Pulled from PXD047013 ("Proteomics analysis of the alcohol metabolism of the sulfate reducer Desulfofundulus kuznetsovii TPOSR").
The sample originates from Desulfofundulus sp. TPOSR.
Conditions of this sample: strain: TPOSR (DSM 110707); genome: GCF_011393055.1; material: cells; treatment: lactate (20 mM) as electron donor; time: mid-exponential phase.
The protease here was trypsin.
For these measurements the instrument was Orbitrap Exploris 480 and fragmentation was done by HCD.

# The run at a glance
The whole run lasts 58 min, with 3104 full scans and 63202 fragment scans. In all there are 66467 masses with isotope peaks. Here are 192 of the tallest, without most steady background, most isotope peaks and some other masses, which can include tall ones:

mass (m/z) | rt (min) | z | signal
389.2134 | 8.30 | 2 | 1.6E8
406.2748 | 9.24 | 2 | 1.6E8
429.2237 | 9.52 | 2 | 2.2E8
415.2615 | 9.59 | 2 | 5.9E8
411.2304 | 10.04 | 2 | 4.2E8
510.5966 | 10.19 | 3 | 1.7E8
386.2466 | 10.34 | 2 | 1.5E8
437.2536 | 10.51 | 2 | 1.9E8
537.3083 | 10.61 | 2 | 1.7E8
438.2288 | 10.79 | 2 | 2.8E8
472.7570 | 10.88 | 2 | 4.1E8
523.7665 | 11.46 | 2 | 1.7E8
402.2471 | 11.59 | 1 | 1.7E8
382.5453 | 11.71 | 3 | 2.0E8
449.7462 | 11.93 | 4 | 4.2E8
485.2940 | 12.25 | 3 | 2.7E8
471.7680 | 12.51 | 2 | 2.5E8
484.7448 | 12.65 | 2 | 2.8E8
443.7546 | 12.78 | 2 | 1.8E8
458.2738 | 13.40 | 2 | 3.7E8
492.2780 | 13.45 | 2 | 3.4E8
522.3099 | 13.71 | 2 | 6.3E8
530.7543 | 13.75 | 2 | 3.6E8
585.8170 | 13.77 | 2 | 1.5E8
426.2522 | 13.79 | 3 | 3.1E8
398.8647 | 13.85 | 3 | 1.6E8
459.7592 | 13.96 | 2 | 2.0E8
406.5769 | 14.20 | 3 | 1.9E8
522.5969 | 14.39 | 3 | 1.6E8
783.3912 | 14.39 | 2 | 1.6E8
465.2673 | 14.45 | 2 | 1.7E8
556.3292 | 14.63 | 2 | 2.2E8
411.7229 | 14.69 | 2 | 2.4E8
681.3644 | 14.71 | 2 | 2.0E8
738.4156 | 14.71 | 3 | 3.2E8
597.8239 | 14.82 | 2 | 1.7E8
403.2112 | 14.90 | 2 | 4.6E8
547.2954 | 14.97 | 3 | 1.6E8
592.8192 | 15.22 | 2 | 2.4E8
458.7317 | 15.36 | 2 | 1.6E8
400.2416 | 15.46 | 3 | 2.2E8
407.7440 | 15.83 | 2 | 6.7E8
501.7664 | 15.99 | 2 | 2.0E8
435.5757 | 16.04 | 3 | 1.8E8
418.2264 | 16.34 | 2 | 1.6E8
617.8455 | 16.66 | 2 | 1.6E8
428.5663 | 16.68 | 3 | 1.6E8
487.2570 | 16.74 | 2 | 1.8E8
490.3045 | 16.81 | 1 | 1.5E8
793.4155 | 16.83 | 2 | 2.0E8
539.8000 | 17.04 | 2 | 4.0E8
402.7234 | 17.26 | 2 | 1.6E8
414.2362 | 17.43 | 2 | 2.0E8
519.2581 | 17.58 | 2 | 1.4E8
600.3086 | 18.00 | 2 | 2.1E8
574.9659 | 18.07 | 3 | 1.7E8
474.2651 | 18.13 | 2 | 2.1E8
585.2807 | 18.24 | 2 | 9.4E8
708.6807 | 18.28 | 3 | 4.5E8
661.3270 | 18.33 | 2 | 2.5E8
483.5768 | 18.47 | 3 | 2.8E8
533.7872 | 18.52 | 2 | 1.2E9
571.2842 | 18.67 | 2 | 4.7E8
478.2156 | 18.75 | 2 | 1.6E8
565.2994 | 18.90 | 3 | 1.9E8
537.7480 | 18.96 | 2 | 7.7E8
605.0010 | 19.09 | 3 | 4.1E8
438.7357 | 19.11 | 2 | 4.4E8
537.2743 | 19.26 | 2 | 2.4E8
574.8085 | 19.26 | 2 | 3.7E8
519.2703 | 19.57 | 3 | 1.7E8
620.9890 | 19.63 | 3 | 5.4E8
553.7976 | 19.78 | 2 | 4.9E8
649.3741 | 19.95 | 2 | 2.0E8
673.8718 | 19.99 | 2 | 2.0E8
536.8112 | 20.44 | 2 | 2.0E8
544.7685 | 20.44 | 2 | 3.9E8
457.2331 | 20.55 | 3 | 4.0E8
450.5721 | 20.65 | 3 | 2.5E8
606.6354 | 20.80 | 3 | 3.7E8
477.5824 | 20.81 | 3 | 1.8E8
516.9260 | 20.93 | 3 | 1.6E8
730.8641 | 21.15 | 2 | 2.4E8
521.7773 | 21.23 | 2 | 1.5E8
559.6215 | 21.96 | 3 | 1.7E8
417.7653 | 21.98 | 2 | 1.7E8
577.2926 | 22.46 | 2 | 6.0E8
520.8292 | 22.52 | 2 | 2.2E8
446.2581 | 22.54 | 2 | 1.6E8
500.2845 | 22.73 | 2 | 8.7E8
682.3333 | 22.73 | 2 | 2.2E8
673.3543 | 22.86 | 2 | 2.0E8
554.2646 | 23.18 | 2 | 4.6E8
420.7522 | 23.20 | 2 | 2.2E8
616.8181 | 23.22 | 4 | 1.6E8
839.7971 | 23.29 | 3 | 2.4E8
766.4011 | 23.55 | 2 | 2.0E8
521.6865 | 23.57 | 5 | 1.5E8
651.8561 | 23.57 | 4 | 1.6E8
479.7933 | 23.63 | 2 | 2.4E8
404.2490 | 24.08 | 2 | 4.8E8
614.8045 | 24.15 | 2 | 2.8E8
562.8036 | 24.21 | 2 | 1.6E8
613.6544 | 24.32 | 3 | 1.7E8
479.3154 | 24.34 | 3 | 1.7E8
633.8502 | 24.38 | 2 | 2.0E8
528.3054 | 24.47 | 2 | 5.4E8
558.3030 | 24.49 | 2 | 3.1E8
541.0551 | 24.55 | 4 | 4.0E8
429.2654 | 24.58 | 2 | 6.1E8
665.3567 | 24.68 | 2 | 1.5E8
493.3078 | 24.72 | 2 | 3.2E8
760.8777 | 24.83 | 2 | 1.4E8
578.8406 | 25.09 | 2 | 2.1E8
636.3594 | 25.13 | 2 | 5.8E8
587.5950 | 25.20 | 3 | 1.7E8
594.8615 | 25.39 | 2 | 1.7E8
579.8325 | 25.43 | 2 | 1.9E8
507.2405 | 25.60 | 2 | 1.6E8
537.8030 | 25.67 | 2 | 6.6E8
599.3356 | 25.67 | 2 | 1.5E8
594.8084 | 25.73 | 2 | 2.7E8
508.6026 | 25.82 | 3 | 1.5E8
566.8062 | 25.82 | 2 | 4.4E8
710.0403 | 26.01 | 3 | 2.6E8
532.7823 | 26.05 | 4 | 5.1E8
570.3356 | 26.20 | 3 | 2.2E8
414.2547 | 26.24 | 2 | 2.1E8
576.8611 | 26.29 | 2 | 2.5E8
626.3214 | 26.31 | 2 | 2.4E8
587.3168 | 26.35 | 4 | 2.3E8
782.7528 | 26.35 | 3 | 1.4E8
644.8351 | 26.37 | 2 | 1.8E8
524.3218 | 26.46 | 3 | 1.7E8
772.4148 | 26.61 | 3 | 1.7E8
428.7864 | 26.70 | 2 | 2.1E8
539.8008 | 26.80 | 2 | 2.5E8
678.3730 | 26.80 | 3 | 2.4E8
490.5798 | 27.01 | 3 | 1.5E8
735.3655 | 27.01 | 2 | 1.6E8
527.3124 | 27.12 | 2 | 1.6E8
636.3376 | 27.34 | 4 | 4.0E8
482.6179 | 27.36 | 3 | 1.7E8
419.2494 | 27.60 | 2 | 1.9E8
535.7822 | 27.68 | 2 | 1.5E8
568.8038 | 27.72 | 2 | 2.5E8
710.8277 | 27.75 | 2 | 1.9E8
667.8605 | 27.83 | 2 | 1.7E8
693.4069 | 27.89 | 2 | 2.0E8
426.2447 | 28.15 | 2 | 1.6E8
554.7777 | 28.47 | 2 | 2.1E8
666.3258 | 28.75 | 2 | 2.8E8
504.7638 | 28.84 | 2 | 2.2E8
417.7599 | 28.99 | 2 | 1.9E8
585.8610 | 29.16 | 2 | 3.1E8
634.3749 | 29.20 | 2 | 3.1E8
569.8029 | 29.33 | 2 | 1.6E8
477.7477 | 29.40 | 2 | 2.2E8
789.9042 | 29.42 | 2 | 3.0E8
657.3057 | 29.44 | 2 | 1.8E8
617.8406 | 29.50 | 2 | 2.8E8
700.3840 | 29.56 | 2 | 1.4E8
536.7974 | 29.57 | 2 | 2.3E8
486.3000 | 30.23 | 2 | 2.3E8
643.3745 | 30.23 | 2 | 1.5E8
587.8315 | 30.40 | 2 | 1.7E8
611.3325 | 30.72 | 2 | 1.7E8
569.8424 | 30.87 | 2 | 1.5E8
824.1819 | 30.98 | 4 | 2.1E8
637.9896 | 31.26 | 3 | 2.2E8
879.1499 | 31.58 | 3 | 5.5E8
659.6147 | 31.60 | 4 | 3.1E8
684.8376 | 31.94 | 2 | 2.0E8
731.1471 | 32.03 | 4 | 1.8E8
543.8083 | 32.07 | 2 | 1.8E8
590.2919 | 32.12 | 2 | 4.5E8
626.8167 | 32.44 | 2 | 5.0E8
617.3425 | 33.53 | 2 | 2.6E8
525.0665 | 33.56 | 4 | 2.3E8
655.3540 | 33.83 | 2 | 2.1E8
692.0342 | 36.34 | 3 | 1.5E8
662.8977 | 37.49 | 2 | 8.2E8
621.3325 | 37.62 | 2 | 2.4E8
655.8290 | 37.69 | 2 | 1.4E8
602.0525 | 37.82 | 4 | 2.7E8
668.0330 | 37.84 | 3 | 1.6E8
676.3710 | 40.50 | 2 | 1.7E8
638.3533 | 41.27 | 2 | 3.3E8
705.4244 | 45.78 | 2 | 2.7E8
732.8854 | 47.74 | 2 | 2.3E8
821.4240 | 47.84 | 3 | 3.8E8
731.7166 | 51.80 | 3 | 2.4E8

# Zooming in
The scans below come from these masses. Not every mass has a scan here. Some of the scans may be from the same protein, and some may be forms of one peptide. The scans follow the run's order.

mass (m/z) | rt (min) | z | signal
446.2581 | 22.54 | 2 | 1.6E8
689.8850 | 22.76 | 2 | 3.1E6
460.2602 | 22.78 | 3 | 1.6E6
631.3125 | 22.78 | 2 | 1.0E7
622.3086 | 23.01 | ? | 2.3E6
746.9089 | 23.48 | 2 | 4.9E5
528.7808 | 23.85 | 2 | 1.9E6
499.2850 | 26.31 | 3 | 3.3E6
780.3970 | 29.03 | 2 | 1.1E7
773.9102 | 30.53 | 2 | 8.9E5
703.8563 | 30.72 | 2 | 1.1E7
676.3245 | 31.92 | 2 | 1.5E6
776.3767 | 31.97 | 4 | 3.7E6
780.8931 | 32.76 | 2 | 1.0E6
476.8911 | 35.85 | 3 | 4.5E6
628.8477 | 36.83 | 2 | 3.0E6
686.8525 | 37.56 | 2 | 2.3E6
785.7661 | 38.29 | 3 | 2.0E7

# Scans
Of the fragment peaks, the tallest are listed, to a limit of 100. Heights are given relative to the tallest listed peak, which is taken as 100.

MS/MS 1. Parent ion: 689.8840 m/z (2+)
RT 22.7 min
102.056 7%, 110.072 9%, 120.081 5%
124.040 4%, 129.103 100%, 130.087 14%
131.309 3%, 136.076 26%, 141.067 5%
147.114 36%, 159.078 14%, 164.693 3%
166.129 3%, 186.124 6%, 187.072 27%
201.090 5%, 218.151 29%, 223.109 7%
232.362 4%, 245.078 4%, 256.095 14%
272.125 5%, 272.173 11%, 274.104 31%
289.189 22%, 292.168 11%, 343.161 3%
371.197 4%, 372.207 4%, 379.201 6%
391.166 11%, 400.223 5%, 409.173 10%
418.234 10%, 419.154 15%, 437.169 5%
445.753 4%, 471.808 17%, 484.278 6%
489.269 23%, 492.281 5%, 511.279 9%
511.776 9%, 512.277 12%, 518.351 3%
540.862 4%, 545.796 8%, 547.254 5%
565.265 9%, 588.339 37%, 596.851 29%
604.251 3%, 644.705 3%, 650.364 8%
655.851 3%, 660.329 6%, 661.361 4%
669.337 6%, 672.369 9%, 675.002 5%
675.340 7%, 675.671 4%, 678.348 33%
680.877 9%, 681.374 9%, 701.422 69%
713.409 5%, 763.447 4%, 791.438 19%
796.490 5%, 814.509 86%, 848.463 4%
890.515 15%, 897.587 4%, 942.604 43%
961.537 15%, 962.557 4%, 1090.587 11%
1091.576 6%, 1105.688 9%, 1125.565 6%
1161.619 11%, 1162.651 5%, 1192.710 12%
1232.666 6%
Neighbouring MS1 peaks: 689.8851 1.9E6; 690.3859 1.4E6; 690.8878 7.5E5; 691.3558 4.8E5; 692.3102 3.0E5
Identified fragments: 102.056 = Imm-E, 129.103 = y1-H2O, 130.087 = y1-NH3, 136.076 = Imm-Y, 147.114 = y1, 159.078 = a2, 187.072 = b2, 201.090 = AE internal, 218.151 = y2, 256.095 = b3-H2O, 272.125 = AEA internal, 274.104 = b3, 289.189 = y3, 292.168 = YK internal, 343.161 = AEAA internal, 371.197 = VAEA internal, 379.201 = SYK internal, 400.223 = y4-H2O, 409.173 = a4, 418.234 = y4, 419.154 = b4-H2O, 437.169 = b4, 445.753 = b8++, 471.808 = y9++, 489.269 = y5, 492.281 = SYKI internal, 545.796 = b10++, 547.254 = b5-H2O, 565.265 = b5, 588.339 = y6, 596.851 = y11++, 678.348 = b6, 680.877 = precursor-H2O++, 681.374 = precursor-NH3++, 701.422 = y7, 791.438 = b7, 796.490 = y8-H2O, 814.509 = y8, 942.604 = y9, 961.537 = b9, 1090.587 = b10, 1161.619 = b11, 1192.710 = y11, 1232.666 = b12
ID: GESYKIIVAEAAK, probability 0.99

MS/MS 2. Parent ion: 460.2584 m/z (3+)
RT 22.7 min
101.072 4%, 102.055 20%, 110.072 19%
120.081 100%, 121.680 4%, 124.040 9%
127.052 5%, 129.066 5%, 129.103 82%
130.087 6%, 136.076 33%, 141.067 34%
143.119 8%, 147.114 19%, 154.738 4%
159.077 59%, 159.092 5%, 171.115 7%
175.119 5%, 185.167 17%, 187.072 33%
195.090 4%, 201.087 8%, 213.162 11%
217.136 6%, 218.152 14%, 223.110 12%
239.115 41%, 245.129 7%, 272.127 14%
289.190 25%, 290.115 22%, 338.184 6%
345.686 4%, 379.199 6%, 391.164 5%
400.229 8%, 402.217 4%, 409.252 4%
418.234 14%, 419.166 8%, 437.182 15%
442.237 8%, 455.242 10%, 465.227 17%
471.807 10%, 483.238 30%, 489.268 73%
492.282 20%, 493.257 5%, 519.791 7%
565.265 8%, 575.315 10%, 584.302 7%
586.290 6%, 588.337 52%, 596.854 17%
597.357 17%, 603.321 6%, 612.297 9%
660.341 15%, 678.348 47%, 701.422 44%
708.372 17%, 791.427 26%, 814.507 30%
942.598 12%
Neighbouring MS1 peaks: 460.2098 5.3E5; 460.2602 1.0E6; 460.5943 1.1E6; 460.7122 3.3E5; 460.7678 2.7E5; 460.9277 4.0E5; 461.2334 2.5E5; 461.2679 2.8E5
Same neutral mass as scan 1, in a different charge state and at about the same time. Recurring here: scan 1's y4, y5, y6, y7, y8, y9, y9++ and y11++.
Identified fragments: 102.055 = Imm-E, 129.103 = y1-H2O, 130.087 = y1-NH3, 136.076 = Imm-Y, 143.119 = VA-CO internal, 147.114 = y1, 159.077 = a2, 171.115 = VA internal, 185.167 = IV-CO internal, 187.072 = b2, 201.087 = AE internal, 213.162 = IV internal, 218.152 = y2, 272.127 = AEA internal, 289.190 = y3, 379.199 = SYK internal, 418.234 = y4, 471.807 = y9++, 489.268 = y5, 492.282 = SYKI internal, 565.265 = b5, 588.337 = y6, 596.854 = y11++, 597.357 = y11++ M+1, 660.341 = b6-H2O, 678.348 = b6, 701.422 = y7, 791.427 = b7, 814.507 = y8, 942.598 = y9
ID: GESYKIIVAEAAK, probability 0.99

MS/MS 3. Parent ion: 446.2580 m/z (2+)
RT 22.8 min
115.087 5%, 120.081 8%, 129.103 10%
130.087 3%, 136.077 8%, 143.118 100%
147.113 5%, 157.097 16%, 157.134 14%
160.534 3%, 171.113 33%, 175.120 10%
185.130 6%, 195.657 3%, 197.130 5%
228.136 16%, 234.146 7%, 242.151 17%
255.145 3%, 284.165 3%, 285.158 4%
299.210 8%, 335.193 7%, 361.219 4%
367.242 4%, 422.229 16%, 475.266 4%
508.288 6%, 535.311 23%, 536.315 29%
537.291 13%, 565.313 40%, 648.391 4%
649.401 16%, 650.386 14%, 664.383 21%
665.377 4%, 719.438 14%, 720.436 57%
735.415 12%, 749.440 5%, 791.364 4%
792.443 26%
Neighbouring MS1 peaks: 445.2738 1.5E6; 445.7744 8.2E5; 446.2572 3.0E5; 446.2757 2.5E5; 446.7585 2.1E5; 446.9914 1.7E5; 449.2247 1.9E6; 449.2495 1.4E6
Identified fragments: 120.081 = Imm-F, 129.103 = a2, 157.097 = b2, 175.120 = y1, 228.136 = b3, 285.158 = GAVG internal, 361.219 = y3, 508.288 = y4, 565.313 = y5, 664.383 = y6, 735.415 = y7, 792.443 = y8
ID: VGAVGFSVR, probability 0.99

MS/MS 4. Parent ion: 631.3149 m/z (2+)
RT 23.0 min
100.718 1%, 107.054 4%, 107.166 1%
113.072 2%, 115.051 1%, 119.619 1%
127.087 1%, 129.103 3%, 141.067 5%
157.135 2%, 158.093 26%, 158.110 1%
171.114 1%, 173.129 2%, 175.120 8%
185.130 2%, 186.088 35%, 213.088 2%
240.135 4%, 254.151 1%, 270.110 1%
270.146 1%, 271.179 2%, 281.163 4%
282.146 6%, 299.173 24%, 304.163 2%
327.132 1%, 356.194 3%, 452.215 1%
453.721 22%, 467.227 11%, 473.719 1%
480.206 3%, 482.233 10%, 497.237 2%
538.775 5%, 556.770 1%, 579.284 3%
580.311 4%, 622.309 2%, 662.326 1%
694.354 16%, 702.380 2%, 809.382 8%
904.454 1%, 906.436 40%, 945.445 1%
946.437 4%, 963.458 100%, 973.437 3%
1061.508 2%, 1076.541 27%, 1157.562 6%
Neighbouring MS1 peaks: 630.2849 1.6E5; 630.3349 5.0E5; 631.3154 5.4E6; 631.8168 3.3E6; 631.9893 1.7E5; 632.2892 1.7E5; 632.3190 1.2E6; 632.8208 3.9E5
Identified fragments: 157.135 = AL-CO internal, 158.093 = a2, 171.114 = LG internal, 175.120 = y1, 185.130 = AL internal, 186.088 = b2, 213.088 = PD internal, 270.110 = GPD internal, 271.179 = a3, 281.163 = b3-H2O, 282.146 = b3-NH3, 299.173 = b3, 304.163 = y2, 327.132 = PDN internal, 356.194 = b4, 453.721 = y7++, 467.227 = y3, 473.719 = y8-NH3++, 482.233 = y8++, 538.775 = y9++, 580.311 = y4, 622.309 = precursor-H2O++, 694.354 = y5, 809.382 = y6, 906.436 = y7, 945.445 = y8-H2O, 946.437 = y8-NH3, 963.458 = y8, 1076.541 = y9
ID: NALGPDNIYER, probability 0.99

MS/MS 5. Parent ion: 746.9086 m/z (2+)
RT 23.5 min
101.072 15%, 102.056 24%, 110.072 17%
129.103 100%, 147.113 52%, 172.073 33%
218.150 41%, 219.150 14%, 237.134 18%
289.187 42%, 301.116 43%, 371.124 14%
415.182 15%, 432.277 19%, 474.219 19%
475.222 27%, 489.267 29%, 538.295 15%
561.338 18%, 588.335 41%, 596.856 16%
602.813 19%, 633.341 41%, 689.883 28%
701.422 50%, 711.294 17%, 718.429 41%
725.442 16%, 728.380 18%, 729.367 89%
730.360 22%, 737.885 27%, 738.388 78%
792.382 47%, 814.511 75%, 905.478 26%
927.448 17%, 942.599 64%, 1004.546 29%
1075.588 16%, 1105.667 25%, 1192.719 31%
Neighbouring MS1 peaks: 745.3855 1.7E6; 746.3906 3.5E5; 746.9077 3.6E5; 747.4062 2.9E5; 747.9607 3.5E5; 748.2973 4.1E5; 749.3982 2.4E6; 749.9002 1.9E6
Compared with scan 1, this peptide measures about 114.05 Da heavier. Shared peaks include scan 1's y2, y3, y5, y6, y7, y8, y9 and y11++. Moved by the same mass, divided by the ion's charge: scan 1's b2 to 301.116 (b3 here), b6 to 792.382 (b7 here), b7 to 905.478 (b8 here), b9 to 1075.588 (b10 here), b10++ to 602.813 (b11++ here).
Identified fragments: 102.056 = Imm-E, 129.103 = y1-H2O, 147.113 = y1, 172.073 = b2, 218.150 = y2, 289.187 = y3, 301.116 = b3, 371.124 = b4-NH3, 489.267 = y5, 538.295 = b10++, 588.335 = y6, 596.856 = y11++, 602.813 = b11++, 689.883 = y13++, 701.422 = y7, 738.388 = precursor-NH3++, 792.382 = b7, 814.511 = y8, 905.478 = b8, 942.599 = y9, 1004.546 = b9, 1075.588 = b10, 1105.667 = y10
ID: NGESYKIIVAEAAK, probability 0.99

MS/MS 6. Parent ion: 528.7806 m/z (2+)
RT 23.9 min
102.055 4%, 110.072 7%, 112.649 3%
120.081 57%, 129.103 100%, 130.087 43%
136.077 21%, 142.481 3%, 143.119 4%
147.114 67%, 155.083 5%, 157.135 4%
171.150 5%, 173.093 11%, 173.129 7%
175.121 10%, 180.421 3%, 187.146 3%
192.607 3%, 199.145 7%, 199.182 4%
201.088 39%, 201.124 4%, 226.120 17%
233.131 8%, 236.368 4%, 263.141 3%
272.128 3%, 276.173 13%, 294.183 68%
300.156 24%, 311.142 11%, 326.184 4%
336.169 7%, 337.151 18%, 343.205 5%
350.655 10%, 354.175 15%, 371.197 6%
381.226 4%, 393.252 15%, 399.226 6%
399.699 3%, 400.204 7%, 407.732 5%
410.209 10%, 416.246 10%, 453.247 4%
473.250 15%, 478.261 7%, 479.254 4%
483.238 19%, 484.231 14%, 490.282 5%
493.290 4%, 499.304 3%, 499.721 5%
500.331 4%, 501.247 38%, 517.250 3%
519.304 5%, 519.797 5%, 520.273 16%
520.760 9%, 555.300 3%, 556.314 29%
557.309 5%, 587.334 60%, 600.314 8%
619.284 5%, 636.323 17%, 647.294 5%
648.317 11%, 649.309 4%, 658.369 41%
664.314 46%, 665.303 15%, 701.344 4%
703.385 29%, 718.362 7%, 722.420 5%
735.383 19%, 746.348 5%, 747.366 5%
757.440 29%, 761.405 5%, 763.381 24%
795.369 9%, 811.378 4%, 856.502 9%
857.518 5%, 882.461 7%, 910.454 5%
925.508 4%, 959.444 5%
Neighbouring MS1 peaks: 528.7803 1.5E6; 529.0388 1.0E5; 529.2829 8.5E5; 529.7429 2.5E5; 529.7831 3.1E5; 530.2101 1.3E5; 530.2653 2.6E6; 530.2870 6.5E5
Identified fragments: 102.055 = Imm-E, 120.081 = Imm-F, 129.103 = y1-H2O, 130.087 = y1-NH3, 136.077 = Imm-Y, 147.114 = y1, 263.141 = YV internal, 276.173 = y2-H2O, 294.183 = y2, 311.142 = FY internal, 326.184 = a3, 336.169 = b3-H2O, 337.151 = b3-NH3, 354.175 = b3, 393.252 = y3, 407.732 = y6-NH3++, 410.209 = FYV internal, 416.246 = y6++, 473.250 = a4, 483.238 = b4-H2O, 501.247 = b4, 520.273 = precursor-NH3++, 556.314 = y4, 647.294 = b5-NH3, 664.314 = b5, 703.385 = y5, 735.383 = a6, 746.348 = b6-NH3, 763.381 = b6, 882.461 = a7, 910.454 = b7
ID: (-18.01)-ENKFYVFK, probability 0.75 or anything else, probability 0.25

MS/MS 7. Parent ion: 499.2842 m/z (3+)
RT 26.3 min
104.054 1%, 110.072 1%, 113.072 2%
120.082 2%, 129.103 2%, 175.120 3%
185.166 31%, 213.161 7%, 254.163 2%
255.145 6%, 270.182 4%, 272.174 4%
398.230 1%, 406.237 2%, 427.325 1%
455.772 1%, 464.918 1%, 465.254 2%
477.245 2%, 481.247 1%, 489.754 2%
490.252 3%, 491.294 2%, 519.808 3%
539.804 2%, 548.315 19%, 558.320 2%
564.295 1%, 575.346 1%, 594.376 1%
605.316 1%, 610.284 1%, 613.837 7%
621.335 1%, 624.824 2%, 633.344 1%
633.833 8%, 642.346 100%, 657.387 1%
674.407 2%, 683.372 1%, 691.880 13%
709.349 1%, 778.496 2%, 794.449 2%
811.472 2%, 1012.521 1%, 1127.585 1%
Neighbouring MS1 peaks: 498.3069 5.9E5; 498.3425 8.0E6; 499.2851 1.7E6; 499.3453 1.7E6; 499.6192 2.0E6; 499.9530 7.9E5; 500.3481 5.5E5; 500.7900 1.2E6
Identified fragments: 104.054 = Imm-M, 110.072 = Imm-H, 120.082 = Imm-F, 175.120 = y1, 185.166 = a2, 213.161 = b2, 254.163 = y2-H2O, 255.145 = y2-NH3, 270.182 = b3, 272.174 = y2, 406.237 = y6++, 455.772 = y7++, 491.294 = y8++, 519.808 = y9++, 539.804 = y10-NH3++, 548.315 = y10++, 558.320 = y4-NH3, 575.346 = y4, 605.316 = y11-NH3++, 613.837 = y11++, 633.833 = y12-NH3++, 642.346 = y12++, 657.387 = y5-NH3, 674.407 = y5, 683.372 = y13-NH3++, 691.880 = y13++, 794.449 = y6-NH3, 811.472 = y6
ID: LVGMGGAVHVFRPR, probability 0.99

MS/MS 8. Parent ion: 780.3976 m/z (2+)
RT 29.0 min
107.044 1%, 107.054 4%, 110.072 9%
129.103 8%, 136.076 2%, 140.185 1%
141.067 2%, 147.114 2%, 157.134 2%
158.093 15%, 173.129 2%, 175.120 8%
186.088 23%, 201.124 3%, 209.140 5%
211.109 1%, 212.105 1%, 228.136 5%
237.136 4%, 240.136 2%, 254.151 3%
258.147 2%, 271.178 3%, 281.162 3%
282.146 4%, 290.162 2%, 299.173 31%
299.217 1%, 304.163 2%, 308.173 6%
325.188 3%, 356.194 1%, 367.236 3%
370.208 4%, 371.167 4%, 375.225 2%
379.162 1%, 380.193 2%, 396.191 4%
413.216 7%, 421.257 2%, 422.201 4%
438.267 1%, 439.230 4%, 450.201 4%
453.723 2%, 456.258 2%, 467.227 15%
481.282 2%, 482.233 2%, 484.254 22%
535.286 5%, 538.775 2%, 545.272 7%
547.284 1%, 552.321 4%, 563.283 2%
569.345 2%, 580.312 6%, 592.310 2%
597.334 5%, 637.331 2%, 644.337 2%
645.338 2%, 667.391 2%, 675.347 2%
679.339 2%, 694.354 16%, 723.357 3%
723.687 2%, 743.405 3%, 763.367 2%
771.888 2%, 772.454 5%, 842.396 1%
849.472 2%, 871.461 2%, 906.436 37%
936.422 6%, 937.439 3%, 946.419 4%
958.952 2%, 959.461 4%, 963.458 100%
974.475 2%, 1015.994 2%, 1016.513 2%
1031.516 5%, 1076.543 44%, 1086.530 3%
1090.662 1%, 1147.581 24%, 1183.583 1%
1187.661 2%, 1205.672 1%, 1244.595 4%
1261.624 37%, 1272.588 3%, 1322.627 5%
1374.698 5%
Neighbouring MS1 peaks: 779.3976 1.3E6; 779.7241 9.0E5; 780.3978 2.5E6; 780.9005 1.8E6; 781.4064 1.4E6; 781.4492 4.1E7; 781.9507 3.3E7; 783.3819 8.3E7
Compared with scan 4, the neutral mass is about 298.17 Da heavier. Recurring here: that scan's y4, y5, y7, y7++, y8, y8++, y9 and y9++.
Identified fragments: 136.076 = Imm-Y, 158.093 = a2, 175.120 = y1, 186.088 = b2, 228.136 = LN internal, 271.178 = a3, 281.162 = b3-H2O, 282.146 = b3-NH3, 299.173 = b3, 304.163 = y2, 356.194 = NALG internal, 370.208 = ALNA internal, 396.191 = b4-NH3, 413.216 = b4, 450.201 = y3-NH3, 453.723 = y7++, 456.258 = a5, 467.227 = y3, 482.233 = y8++, 484.254 = b5, 538.775 = y9++, 563.283 = y4-NH3, 569.345 = a6, 580.312 = y4, 597.334 = b6, 637.331 = b7-NH3, 679.339 = y12-NH3++, 694.354 = y5, 771.888 = precursor-NH3++, 906.436 = y7, 963.458 = y8, 1076.543 = y9, 1147.581 = y10, 1244.595 = y11-NH3, 1261.624 = y11, 1374.698 = y12
ID: NALNALGPDNIYER, probability 0.99

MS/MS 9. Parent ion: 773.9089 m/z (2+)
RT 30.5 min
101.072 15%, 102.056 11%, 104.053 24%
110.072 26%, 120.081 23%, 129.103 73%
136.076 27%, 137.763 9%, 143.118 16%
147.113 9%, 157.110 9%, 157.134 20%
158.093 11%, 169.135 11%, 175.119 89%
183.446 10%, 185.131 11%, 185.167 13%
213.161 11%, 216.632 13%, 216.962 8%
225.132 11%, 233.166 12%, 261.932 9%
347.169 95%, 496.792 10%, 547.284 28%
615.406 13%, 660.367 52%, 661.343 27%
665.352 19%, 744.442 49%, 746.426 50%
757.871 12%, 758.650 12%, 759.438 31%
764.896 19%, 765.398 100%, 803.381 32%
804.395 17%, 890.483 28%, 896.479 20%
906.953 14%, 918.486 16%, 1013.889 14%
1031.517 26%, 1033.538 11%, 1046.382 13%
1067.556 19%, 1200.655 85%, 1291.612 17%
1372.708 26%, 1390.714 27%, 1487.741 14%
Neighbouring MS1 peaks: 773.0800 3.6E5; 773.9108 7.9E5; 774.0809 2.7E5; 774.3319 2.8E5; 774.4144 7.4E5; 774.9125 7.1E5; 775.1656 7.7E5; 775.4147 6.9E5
Identified fragments: 102.056 = Imm-E, 104.053 = Imm-M, 120.081 = Imm-F, 157.110 = y1-H2O, 158.093 = y1-NH3, 175.119 = y1, 185.167 = IV-CO internal, 213.161 = IV internal, 347.169 = y3, 615.406 = b5, 744.442 = b6, 764.896 = precursor-H2O++, 765.398 = precursor-NH3++, 803.381 = y7, 1200.655 = b10, 1372.708 = b12, 1390.714 = y12
ID: RVFIVEPLMDGDR, probability 0.99

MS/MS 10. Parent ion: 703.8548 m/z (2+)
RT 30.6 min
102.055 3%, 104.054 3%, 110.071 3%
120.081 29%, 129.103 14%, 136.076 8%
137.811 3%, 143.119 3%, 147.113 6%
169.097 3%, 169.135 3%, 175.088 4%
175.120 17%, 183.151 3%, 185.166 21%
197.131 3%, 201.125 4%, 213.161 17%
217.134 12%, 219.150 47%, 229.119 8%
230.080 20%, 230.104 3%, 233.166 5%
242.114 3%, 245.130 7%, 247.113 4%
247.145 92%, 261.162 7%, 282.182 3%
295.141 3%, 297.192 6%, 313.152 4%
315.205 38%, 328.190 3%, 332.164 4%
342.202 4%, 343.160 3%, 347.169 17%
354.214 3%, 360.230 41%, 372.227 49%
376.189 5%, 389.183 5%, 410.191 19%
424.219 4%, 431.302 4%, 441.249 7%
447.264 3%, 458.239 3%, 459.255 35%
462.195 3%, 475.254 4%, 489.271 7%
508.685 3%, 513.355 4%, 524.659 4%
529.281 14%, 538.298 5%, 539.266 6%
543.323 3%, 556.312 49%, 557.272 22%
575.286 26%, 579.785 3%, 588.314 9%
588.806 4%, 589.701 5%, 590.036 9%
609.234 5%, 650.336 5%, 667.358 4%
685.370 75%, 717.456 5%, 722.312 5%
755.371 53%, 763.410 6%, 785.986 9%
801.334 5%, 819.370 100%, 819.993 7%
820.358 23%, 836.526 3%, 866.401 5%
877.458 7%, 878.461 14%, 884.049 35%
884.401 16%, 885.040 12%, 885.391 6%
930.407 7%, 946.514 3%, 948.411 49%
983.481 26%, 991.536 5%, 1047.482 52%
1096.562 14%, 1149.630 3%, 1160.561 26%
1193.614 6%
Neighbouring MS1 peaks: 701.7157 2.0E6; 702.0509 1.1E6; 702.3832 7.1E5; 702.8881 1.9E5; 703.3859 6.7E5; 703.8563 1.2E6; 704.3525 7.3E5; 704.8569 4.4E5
Identified fragments: 102.055 = Imm-E, 104.054 = Imm-M, 120.081 = Imm-F, 175.120 = y1, 219.150 = a2, 247.145 = b2, 342.202 = IVE internal, 347.169 = y3, 360.230 = b3, 410.191 = y7++, 462.195 = y4, 489.271 = FIVE internal, 609.234 = y5, 722.312 = y6, 755.371 = y7-CH4SO, 819.370 = y7, 930.407 = y8-H2O, 948.411 = y8, 983.481 = y9-CH4SO, 1047.482 = y9, 1096.562 = y10-CH4SO, 1160.561 = y10
ID: VFIVEPLM(+15.99)DGDR, probability 0.99

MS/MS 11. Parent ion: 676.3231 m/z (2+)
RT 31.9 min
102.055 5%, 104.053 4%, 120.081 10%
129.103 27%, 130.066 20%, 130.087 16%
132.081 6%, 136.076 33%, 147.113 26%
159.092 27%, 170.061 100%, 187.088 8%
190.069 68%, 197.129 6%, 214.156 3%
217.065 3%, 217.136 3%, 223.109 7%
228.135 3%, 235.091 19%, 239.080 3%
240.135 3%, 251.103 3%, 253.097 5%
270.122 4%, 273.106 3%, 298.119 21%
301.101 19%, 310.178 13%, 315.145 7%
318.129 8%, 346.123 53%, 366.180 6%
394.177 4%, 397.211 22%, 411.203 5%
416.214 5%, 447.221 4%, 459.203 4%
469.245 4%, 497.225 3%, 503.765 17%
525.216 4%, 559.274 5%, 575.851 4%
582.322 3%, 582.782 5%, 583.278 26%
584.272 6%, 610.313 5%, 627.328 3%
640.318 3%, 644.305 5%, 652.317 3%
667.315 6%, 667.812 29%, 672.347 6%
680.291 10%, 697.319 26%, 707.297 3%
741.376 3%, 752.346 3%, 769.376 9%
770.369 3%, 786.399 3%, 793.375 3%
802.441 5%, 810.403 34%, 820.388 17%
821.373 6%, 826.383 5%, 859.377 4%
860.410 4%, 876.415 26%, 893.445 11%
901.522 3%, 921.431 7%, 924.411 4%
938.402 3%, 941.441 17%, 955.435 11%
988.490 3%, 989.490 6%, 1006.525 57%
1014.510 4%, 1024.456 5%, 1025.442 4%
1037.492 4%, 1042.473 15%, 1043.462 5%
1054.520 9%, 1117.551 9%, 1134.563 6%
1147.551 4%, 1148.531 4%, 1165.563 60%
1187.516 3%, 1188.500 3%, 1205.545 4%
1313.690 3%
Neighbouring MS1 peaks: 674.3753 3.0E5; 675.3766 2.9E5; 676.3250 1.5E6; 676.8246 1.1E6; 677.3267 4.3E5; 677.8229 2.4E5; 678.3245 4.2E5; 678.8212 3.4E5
Identified fragments: 102.055 = Imm-E, 104.053 = Imm-M, 129.103 = y1-H2O, 130.087 = y1-NH3, 136.076 = Imm-Y, 147.113 = y1, 159.092 = Imm-W, 223.109 = SY-CO internal, 228.135 = IN internal, 251.103 = SY internal, 270.122 = a2, 298.119 = b2, 310.178 = y2, 394.177 = b3-NH3, 397.211 = y3, 411.203 = b3, 525.216 = b4-NH3, 583.278 = y5, 667.315 = precursor-H2O++, 667.812 = precursor-NH3++, 680.291 = y6-NH3, 697.319 = y6, 741.376 = a6, 752.346 = b6-NH3, 769.376 = b6, 793.375 = y7-NH3, 810.403 = y7, 826.383 = b7, 924.411 = y8-NH3, 938.402 = b8-NH3, 941.441 = y8, 955.435 = b8, 1024.456 = b9-H2O, 1025.442 = b9-NH3, 1037.492 = y9-NH3, 1042.473 = b9, 1054.520 = y9, 1147.551 = y10-H2O, 1148.531 = y10-NH3, 1165.563 = y10, 1187.516 = b10-H2O, 1188.500 = b10-NH3, 1205.545 = b10
ID: WQ(-17.03)IMINGESYK, probability 0.65 or anything else, probability 0.35

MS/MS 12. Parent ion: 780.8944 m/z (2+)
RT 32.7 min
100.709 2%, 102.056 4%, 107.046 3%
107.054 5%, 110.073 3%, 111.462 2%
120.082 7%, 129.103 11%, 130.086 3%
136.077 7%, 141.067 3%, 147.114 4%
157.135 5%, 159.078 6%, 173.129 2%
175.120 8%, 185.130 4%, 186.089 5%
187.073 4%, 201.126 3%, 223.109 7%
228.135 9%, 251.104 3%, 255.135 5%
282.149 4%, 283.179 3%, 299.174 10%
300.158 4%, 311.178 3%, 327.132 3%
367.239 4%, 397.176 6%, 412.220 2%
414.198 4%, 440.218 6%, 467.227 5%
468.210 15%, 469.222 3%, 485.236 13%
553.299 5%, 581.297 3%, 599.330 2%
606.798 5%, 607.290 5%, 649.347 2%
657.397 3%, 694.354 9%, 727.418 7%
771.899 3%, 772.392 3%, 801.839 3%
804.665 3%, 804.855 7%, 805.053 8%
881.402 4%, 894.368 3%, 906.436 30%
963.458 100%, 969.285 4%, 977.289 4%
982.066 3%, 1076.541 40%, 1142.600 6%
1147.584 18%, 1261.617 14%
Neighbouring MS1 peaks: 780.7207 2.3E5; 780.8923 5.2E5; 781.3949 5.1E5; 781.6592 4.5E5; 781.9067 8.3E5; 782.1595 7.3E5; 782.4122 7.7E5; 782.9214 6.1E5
Relative to scan 8, this peptide measures about 0.99 Da heavier. Shared peaks include that scan's y1, y3, y5, y7, y8, y9, y10 and y11. Moved by the same mass: scan 8's b3 to 300.158, b5 to 485.236.
Identified fragments: 102.056 = Imm-E, 136.077 = Imm-Y, 157.135 = AL-CO internal, 159.078 = a2, 175.120 = y1, 185.130 = AL internal, 186.089 = NA internal, 187.073 = b2, 228.135 = LN internal, 282.149 = b3-H2O, 299.174 = ALN internal, 300.158 = b3, 327.132 = PDN internal, 397.176 = b4-NH3, 414.198 = b4, 440.218 = PDNI internal, 467.227 = y3, 468.210 = b5-NH3, 485.236 = b5, 581.297 = b6-NH3, 694.354 = y5, 906.436 = y7, 963.458 = y8, 1076.541 = y9, 1147.584 = y10, 1261.617 = y11
ID: N(+0.98)ALNALGPDNIYER, probability 0.75 or anything else, probability 0.25

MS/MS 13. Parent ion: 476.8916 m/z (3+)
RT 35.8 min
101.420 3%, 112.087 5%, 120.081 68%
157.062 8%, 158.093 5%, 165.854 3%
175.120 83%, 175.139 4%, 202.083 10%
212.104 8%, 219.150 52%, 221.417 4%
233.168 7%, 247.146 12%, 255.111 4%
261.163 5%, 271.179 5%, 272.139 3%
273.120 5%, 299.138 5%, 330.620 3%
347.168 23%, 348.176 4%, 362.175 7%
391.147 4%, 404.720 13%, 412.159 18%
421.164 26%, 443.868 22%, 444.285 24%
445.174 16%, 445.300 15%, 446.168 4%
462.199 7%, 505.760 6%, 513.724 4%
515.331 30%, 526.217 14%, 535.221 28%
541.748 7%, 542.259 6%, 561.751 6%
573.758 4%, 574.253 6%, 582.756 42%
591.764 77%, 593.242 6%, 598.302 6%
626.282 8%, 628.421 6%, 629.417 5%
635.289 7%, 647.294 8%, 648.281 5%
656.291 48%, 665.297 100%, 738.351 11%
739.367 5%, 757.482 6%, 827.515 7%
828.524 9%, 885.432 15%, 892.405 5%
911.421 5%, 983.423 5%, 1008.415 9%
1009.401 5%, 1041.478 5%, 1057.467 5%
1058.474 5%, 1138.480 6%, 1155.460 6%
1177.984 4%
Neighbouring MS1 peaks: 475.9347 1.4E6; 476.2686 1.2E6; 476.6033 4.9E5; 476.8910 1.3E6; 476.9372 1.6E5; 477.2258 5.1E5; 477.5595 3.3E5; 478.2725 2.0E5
Against scan 10, this peptide measures about 21.96 Da heavier. Shared peaks include scan 10's b2, y1, y3 and y4.
Identified fragments: 112.087 = Imm-R-NH3, 120.081 = Imm-F, 158.093 = y1-NH3, 175.120 = y1, 219.150 = a2, 233.168 = FI-CO internal, 247.146 = b2, 261.163 = FI internal, 272.139 = y2-H2O, 273.120 = y2-NH3, 347.168 = y3, 443.868 = y11+++, 445.174 = y4-NH3, 462.199 = y4, 526.217 = y9-H2O++, 535.221 = y9++, 582.756 = y10-H2O++, 591.764 = y10++, 593.242 = y5, 626.282 = b5, 656.291 = y11-H2O++, 665.297 = y11++
ID: VFIVEPLMDGDR plus a calcium ion in place of two protons (+37.947 Da), site not determined, probability 0.90

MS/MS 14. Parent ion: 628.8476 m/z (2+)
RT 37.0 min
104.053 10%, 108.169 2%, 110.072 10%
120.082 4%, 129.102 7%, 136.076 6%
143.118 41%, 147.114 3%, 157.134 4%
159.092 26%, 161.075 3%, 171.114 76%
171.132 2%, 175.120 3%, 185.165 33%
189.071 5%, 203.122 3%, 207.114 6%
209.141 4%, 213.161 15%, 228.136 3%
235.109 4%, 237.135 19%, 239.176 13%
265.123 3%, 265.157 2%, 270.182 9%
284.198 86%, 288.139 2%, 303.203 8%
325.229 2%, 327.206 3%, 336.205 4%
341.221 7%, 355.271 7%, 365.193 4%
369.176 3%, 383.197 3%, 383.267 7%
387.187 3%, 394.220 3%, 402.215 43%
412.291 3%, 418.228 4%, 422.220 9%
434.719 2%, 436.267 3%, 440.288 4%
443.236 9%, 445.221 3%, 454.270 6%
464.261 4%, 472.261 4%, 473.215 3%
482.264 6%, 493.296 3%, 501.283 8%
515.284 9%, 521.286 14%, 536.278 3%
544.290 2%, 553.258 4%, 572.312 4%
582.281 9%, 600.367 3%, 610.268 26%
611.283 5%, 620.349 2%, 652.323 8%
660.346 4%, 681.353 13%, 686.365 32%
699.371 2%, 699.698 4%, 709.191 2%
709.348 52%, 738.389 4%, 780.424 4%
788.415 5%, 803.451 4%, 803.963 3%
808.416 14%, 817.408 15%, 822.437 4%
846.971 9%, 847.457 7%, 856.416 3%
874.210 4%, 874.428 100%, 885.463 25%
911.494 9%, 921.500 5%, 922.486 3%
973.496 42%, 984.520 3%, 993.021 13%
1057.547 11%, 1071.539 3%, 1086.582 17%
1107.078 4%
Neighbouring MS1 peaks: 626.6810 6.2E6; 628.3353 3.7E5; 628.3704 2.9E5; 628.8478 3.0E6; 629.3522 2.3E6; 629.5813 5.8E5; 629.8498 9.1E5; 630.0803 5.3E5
Identified fragments: 104.053 = Imm-M, 110.072 = Imm-H, 120.082 = Imm-F, 143.118 = a2, 161.075 = GM-CO internal, 171.114 = b2, 185.165 = VL-CO internal, 189.071 = GM internal, 209.141 = VH-CO internal, 213.161 = VL internal, 228.136 = GAV internal, 237.135 = VH internal, 265.157 = y2, 270.182 = LVG internal, 284.198 = b3, 288.139 = VGM internal, 336.205 = VHV internal, 355.271 = a4, 365.193 = GAVH internal, 383.267 = b4, 402.215 = y3, 412.291 = a5, 440.288 = b5, 501.283 = y4, 686.365 = y7, 817.408 = y8, 874.428 = y9, 973.496 = y10, 1086.582 = y11
ID: AVLVGMGGAVHVF, probability 0.99

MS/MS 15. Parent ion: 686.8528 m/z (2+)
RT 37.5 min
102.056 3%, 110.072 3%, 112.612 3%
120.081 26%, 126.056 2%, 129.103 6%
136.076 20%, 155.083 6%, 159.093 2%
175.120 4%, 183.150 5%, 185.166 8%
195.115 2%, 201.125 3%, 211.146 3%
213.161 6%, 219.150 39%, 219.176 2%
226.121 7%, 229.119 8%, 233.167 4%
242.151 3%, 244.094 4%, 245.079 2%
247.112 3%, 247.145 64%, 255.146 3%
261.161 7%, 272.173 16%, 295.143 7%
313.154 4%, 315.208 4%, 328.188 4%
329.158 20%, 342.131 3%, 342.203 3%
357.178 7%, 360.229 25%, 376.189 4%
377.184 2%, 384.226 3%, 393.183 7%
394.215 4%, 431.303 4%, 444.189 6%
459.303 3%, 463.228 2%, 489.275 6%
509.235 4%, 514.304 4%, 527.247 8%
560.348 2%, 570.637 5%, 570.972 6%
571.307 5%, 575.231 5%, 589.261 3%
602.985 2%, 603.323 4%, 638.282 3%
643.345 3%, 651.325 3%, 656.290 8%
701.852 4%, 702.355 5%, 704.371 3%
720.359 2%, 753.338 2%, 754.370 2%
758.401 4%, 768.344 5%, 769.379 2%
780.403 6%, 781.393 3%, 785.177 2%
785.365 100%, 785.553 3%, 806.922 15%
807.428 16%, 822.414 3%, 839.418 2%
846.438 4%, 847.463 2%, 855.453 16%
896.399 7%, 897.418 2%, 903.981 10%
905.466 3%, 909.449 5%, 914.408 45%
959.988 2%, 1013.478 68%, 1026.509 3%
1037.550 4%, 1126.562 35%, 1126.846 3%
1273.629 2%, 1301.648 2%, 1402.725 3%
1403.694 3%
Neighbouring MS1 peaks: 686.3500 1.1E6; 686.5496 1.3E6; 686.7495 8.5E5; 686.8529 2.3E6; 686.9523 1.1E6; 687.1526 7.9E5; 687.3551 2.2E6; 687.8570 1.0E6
Against scan 10, the neutral mass is about 34.00 Da lighter. Recurring here: scan 10's b2, b3 and y1. Shifted by that mass, divided by the ion's charge: that scan's y5 to 575.231, y7 to 785.365, y7++ to 393.183, y8 to 914.408, y9 to 1013.478.
Identified fragments: 102.056 = Imm-E, 120.081 = Imm-F, 175.120 = y1, 183.150 = PL-CO internal, 185.166 = IV-CO internal, 201.125 = VE-CO internal, 211.146 = PL internal, 213.161 = IV internal, 219.150 = a2, 229.119 = VE internal, 233.167 = FI-CO internal, 247.145 = b2, 261.161 = FI internal, 329.158 = y3, 342.203 = IVE internal, 360.229 = b3, 393.183 = y7++, 431.303 = a4, 444.189 = y4, 459.303 = b4, 489.275 = FIVE internal, 575.231 = y5, 768.344 = y7-NH3, 785.365 = y7, 896.399 = y8-H2O, 914.408 = y8, 1013.478 = y9, 1126.562 = y10, 1273.629 = y11
ID: VFIVEPLMDGD(-18.01)R, probability 0.85 or anything else, probability 0.15

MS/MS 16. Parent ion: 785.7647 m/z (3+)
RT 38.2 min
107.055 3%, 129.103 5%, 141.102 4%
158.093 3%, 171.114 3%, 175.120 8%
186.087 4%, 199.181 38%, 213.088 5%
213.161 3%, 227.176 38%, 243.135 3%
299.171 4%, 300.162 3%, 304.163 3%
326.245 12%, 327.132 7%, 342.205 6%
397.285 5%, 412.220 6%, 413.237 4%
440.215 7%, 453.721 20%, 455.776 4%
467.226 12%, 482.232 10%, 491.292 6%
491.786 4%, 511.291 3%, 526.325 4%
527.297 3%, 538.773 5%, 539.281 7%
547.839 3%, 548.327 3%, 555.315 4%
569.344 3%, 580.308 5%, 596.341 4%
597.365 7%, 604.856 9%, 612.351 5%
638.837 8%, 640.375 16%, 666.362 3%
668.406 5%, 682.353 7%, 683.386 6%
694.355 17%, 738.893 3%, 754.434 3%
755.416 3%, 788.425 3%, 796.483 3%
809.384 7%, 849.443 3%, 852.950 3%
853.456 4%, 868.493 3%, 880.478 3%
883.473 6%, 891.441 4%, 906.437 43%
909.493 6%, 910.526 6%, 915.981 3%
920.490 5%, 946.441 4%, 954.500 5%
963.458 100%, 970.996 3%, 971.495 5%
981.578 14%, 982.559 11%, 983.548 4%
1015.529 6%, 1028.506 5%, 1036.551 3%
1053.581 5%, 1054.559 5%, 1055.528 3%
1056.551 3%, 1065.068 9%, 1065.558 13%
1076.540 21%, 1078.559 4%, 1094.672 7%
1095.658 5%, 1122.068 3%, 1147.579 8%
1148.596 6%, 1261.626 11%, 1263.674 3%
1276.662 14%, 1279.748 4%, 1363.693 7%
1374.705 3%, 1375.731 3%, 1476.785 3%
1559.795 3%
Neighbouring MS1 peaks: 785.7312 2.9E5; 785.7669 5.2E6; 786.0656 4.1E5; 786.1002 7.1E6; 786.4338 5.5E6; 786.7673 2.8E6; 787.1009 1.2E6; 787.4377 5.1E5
Relative to scan 8, the neutral mass is about 795.49 Da heavier. Recurring here: scan 8's y7++, y8, y8++, y9, y9++, y10, y11 and y12. Shifted by that mass: scan 8's b2 to 981.578 (b10 here), b3 to 1094.672 (b11 here), b5 to 1279.748 (b13 here).
Identified fragments: 158.093 = y1-NH3, 171.114 = VA internal, 175.120 = y1, 186.087 = NA internal, 199.181 = a2, 213.088 = PD internal, 213.161 = IV internal, 227.176 = b2, 299.171 = NAL internal, 304.163 = y2, 326.245 = b3, 327.132 = PDN internal, 397.285 = b4, 440.215 = PDNI internal, 453.721 = y7++, 455.776 = b9++, 467.226 = y3, 482.232 = y8++, 491.292 = b10++, 526.325 = b5, 538.773 = y9++, 547.839 = b11++, 580.308 = y4, 596.341 = b12-NH3++, 597.365 = b6, 604.856 = b12++, 640.375 = b13++, 668.406 = b7, 694.355 = y5, 809.384 = y6, 906.437 = y7, 946.441 = y8-NH3, 963.458 = y8, 970.996 = y18-H2O++, 971.495 = y18-NH3++, 981.578 = b10, 1015.529 = y19++, 1056.551 = y20-NH3++, 1065.068 = y20++, 1076.540 = y9, 1094.672 = b11, 1147.579 = y10, 1261.626 = y11, 1279.748 = b13, 1374.705 = y12, 1559.795 = y14
ID: IIVAEAAKNALNALGPDNIYER, probability 0.99

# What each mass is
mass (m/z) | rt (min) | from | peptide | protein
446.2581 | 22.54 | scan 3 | VGAVGFSVR | Adenylylsulfate reductase subunit A (A0A1M6L506)
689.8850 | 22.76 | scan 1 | GESYKIIVAEAAK | Adenylylsulfate reductase subunit A (A0A1M6L506)
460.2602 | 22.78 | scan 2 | GESYKIIVAEAAK | Adenylylsulfate reductase subunit A (A0A1M6L506)
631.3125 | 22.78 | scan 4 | NALGPDNIYER | Adenylylsulfate reductase subunit A (A0A1M6L506)
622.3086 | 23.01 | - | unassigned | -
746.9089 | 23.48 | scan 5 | NGESYKIIVAEAAK | Adenylylsulfate reductase subunit A (A0A1M6L506)
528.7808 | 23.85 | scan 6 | (-18.01)-ENKFYVFK (uncertain) | Adenylylsulfate reductase subunit A (A0A1M6L506), if the peptide is right
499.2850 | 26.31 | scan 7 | LVGMGGAVHVFRPR | Adenylylsulfate reductase subunit A (A0A1M6L506)
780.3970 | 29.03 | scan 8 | NALNALGPDNIYER | Adenylylsulfate reductase subunit A (A0A1M6L506)
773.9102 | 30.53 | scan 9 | RVFIVEPLMDGDR | Adenylylsulfate reductase subunit A (A0A1M6L506)
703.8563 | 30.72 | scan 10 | VFIVEPLM(+15.99)DGDR | Adenylylsulfate reductase subunit A (A0A1M6L506)
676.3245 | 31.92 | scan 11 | WQ(-17.03)IMINGESYK (uncertain) | Adenylylsulfate reductase subunit A (A0A1M6L506), if the peptide is right
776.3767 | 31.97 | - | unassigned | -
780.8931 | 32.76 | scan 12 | N(+0.98)ALNALGPDNIYER (uncertain) | Adenylylsulfate reductase subunit A (A0A1M6L506), if the peptide is right
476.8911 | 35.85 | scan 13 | VFIVEPLMDGDR + a calcium ion in place of two protons (+37.947 Da) (site open) | Adenylylsulfate reductase subunit A (A0A1M6L506)
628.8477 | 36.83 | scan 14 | AVLVGMGGAVHVF | Adenylylsulfate reductase subunit A (A0A1M6L506)
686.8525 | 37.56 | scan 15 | VFIVEPLMDGD(-18.01)R | Adenylylsulfate reductase subunit A (A0A1M6L506)
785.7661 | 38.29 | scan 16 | IIVAEAAKNALNALGPDNIYER | Adenylylsulfate reductase subunit A (A0A1M6L506)

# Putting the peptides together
- Scans 1, 2, 3, 4, 5, 7, 8, 9, 10, 13, 14, 15 and 16: 10 peptides of Adenylylsulfate reductase subunit A (SAMN02745219_03058, A0A1M6L506, Desulfofundulus thermosubterraneus). These scans cover residues 134-173, 175-183 and 194-209 of its 627 residues. Scans 6, 11 and 12 may belong here too.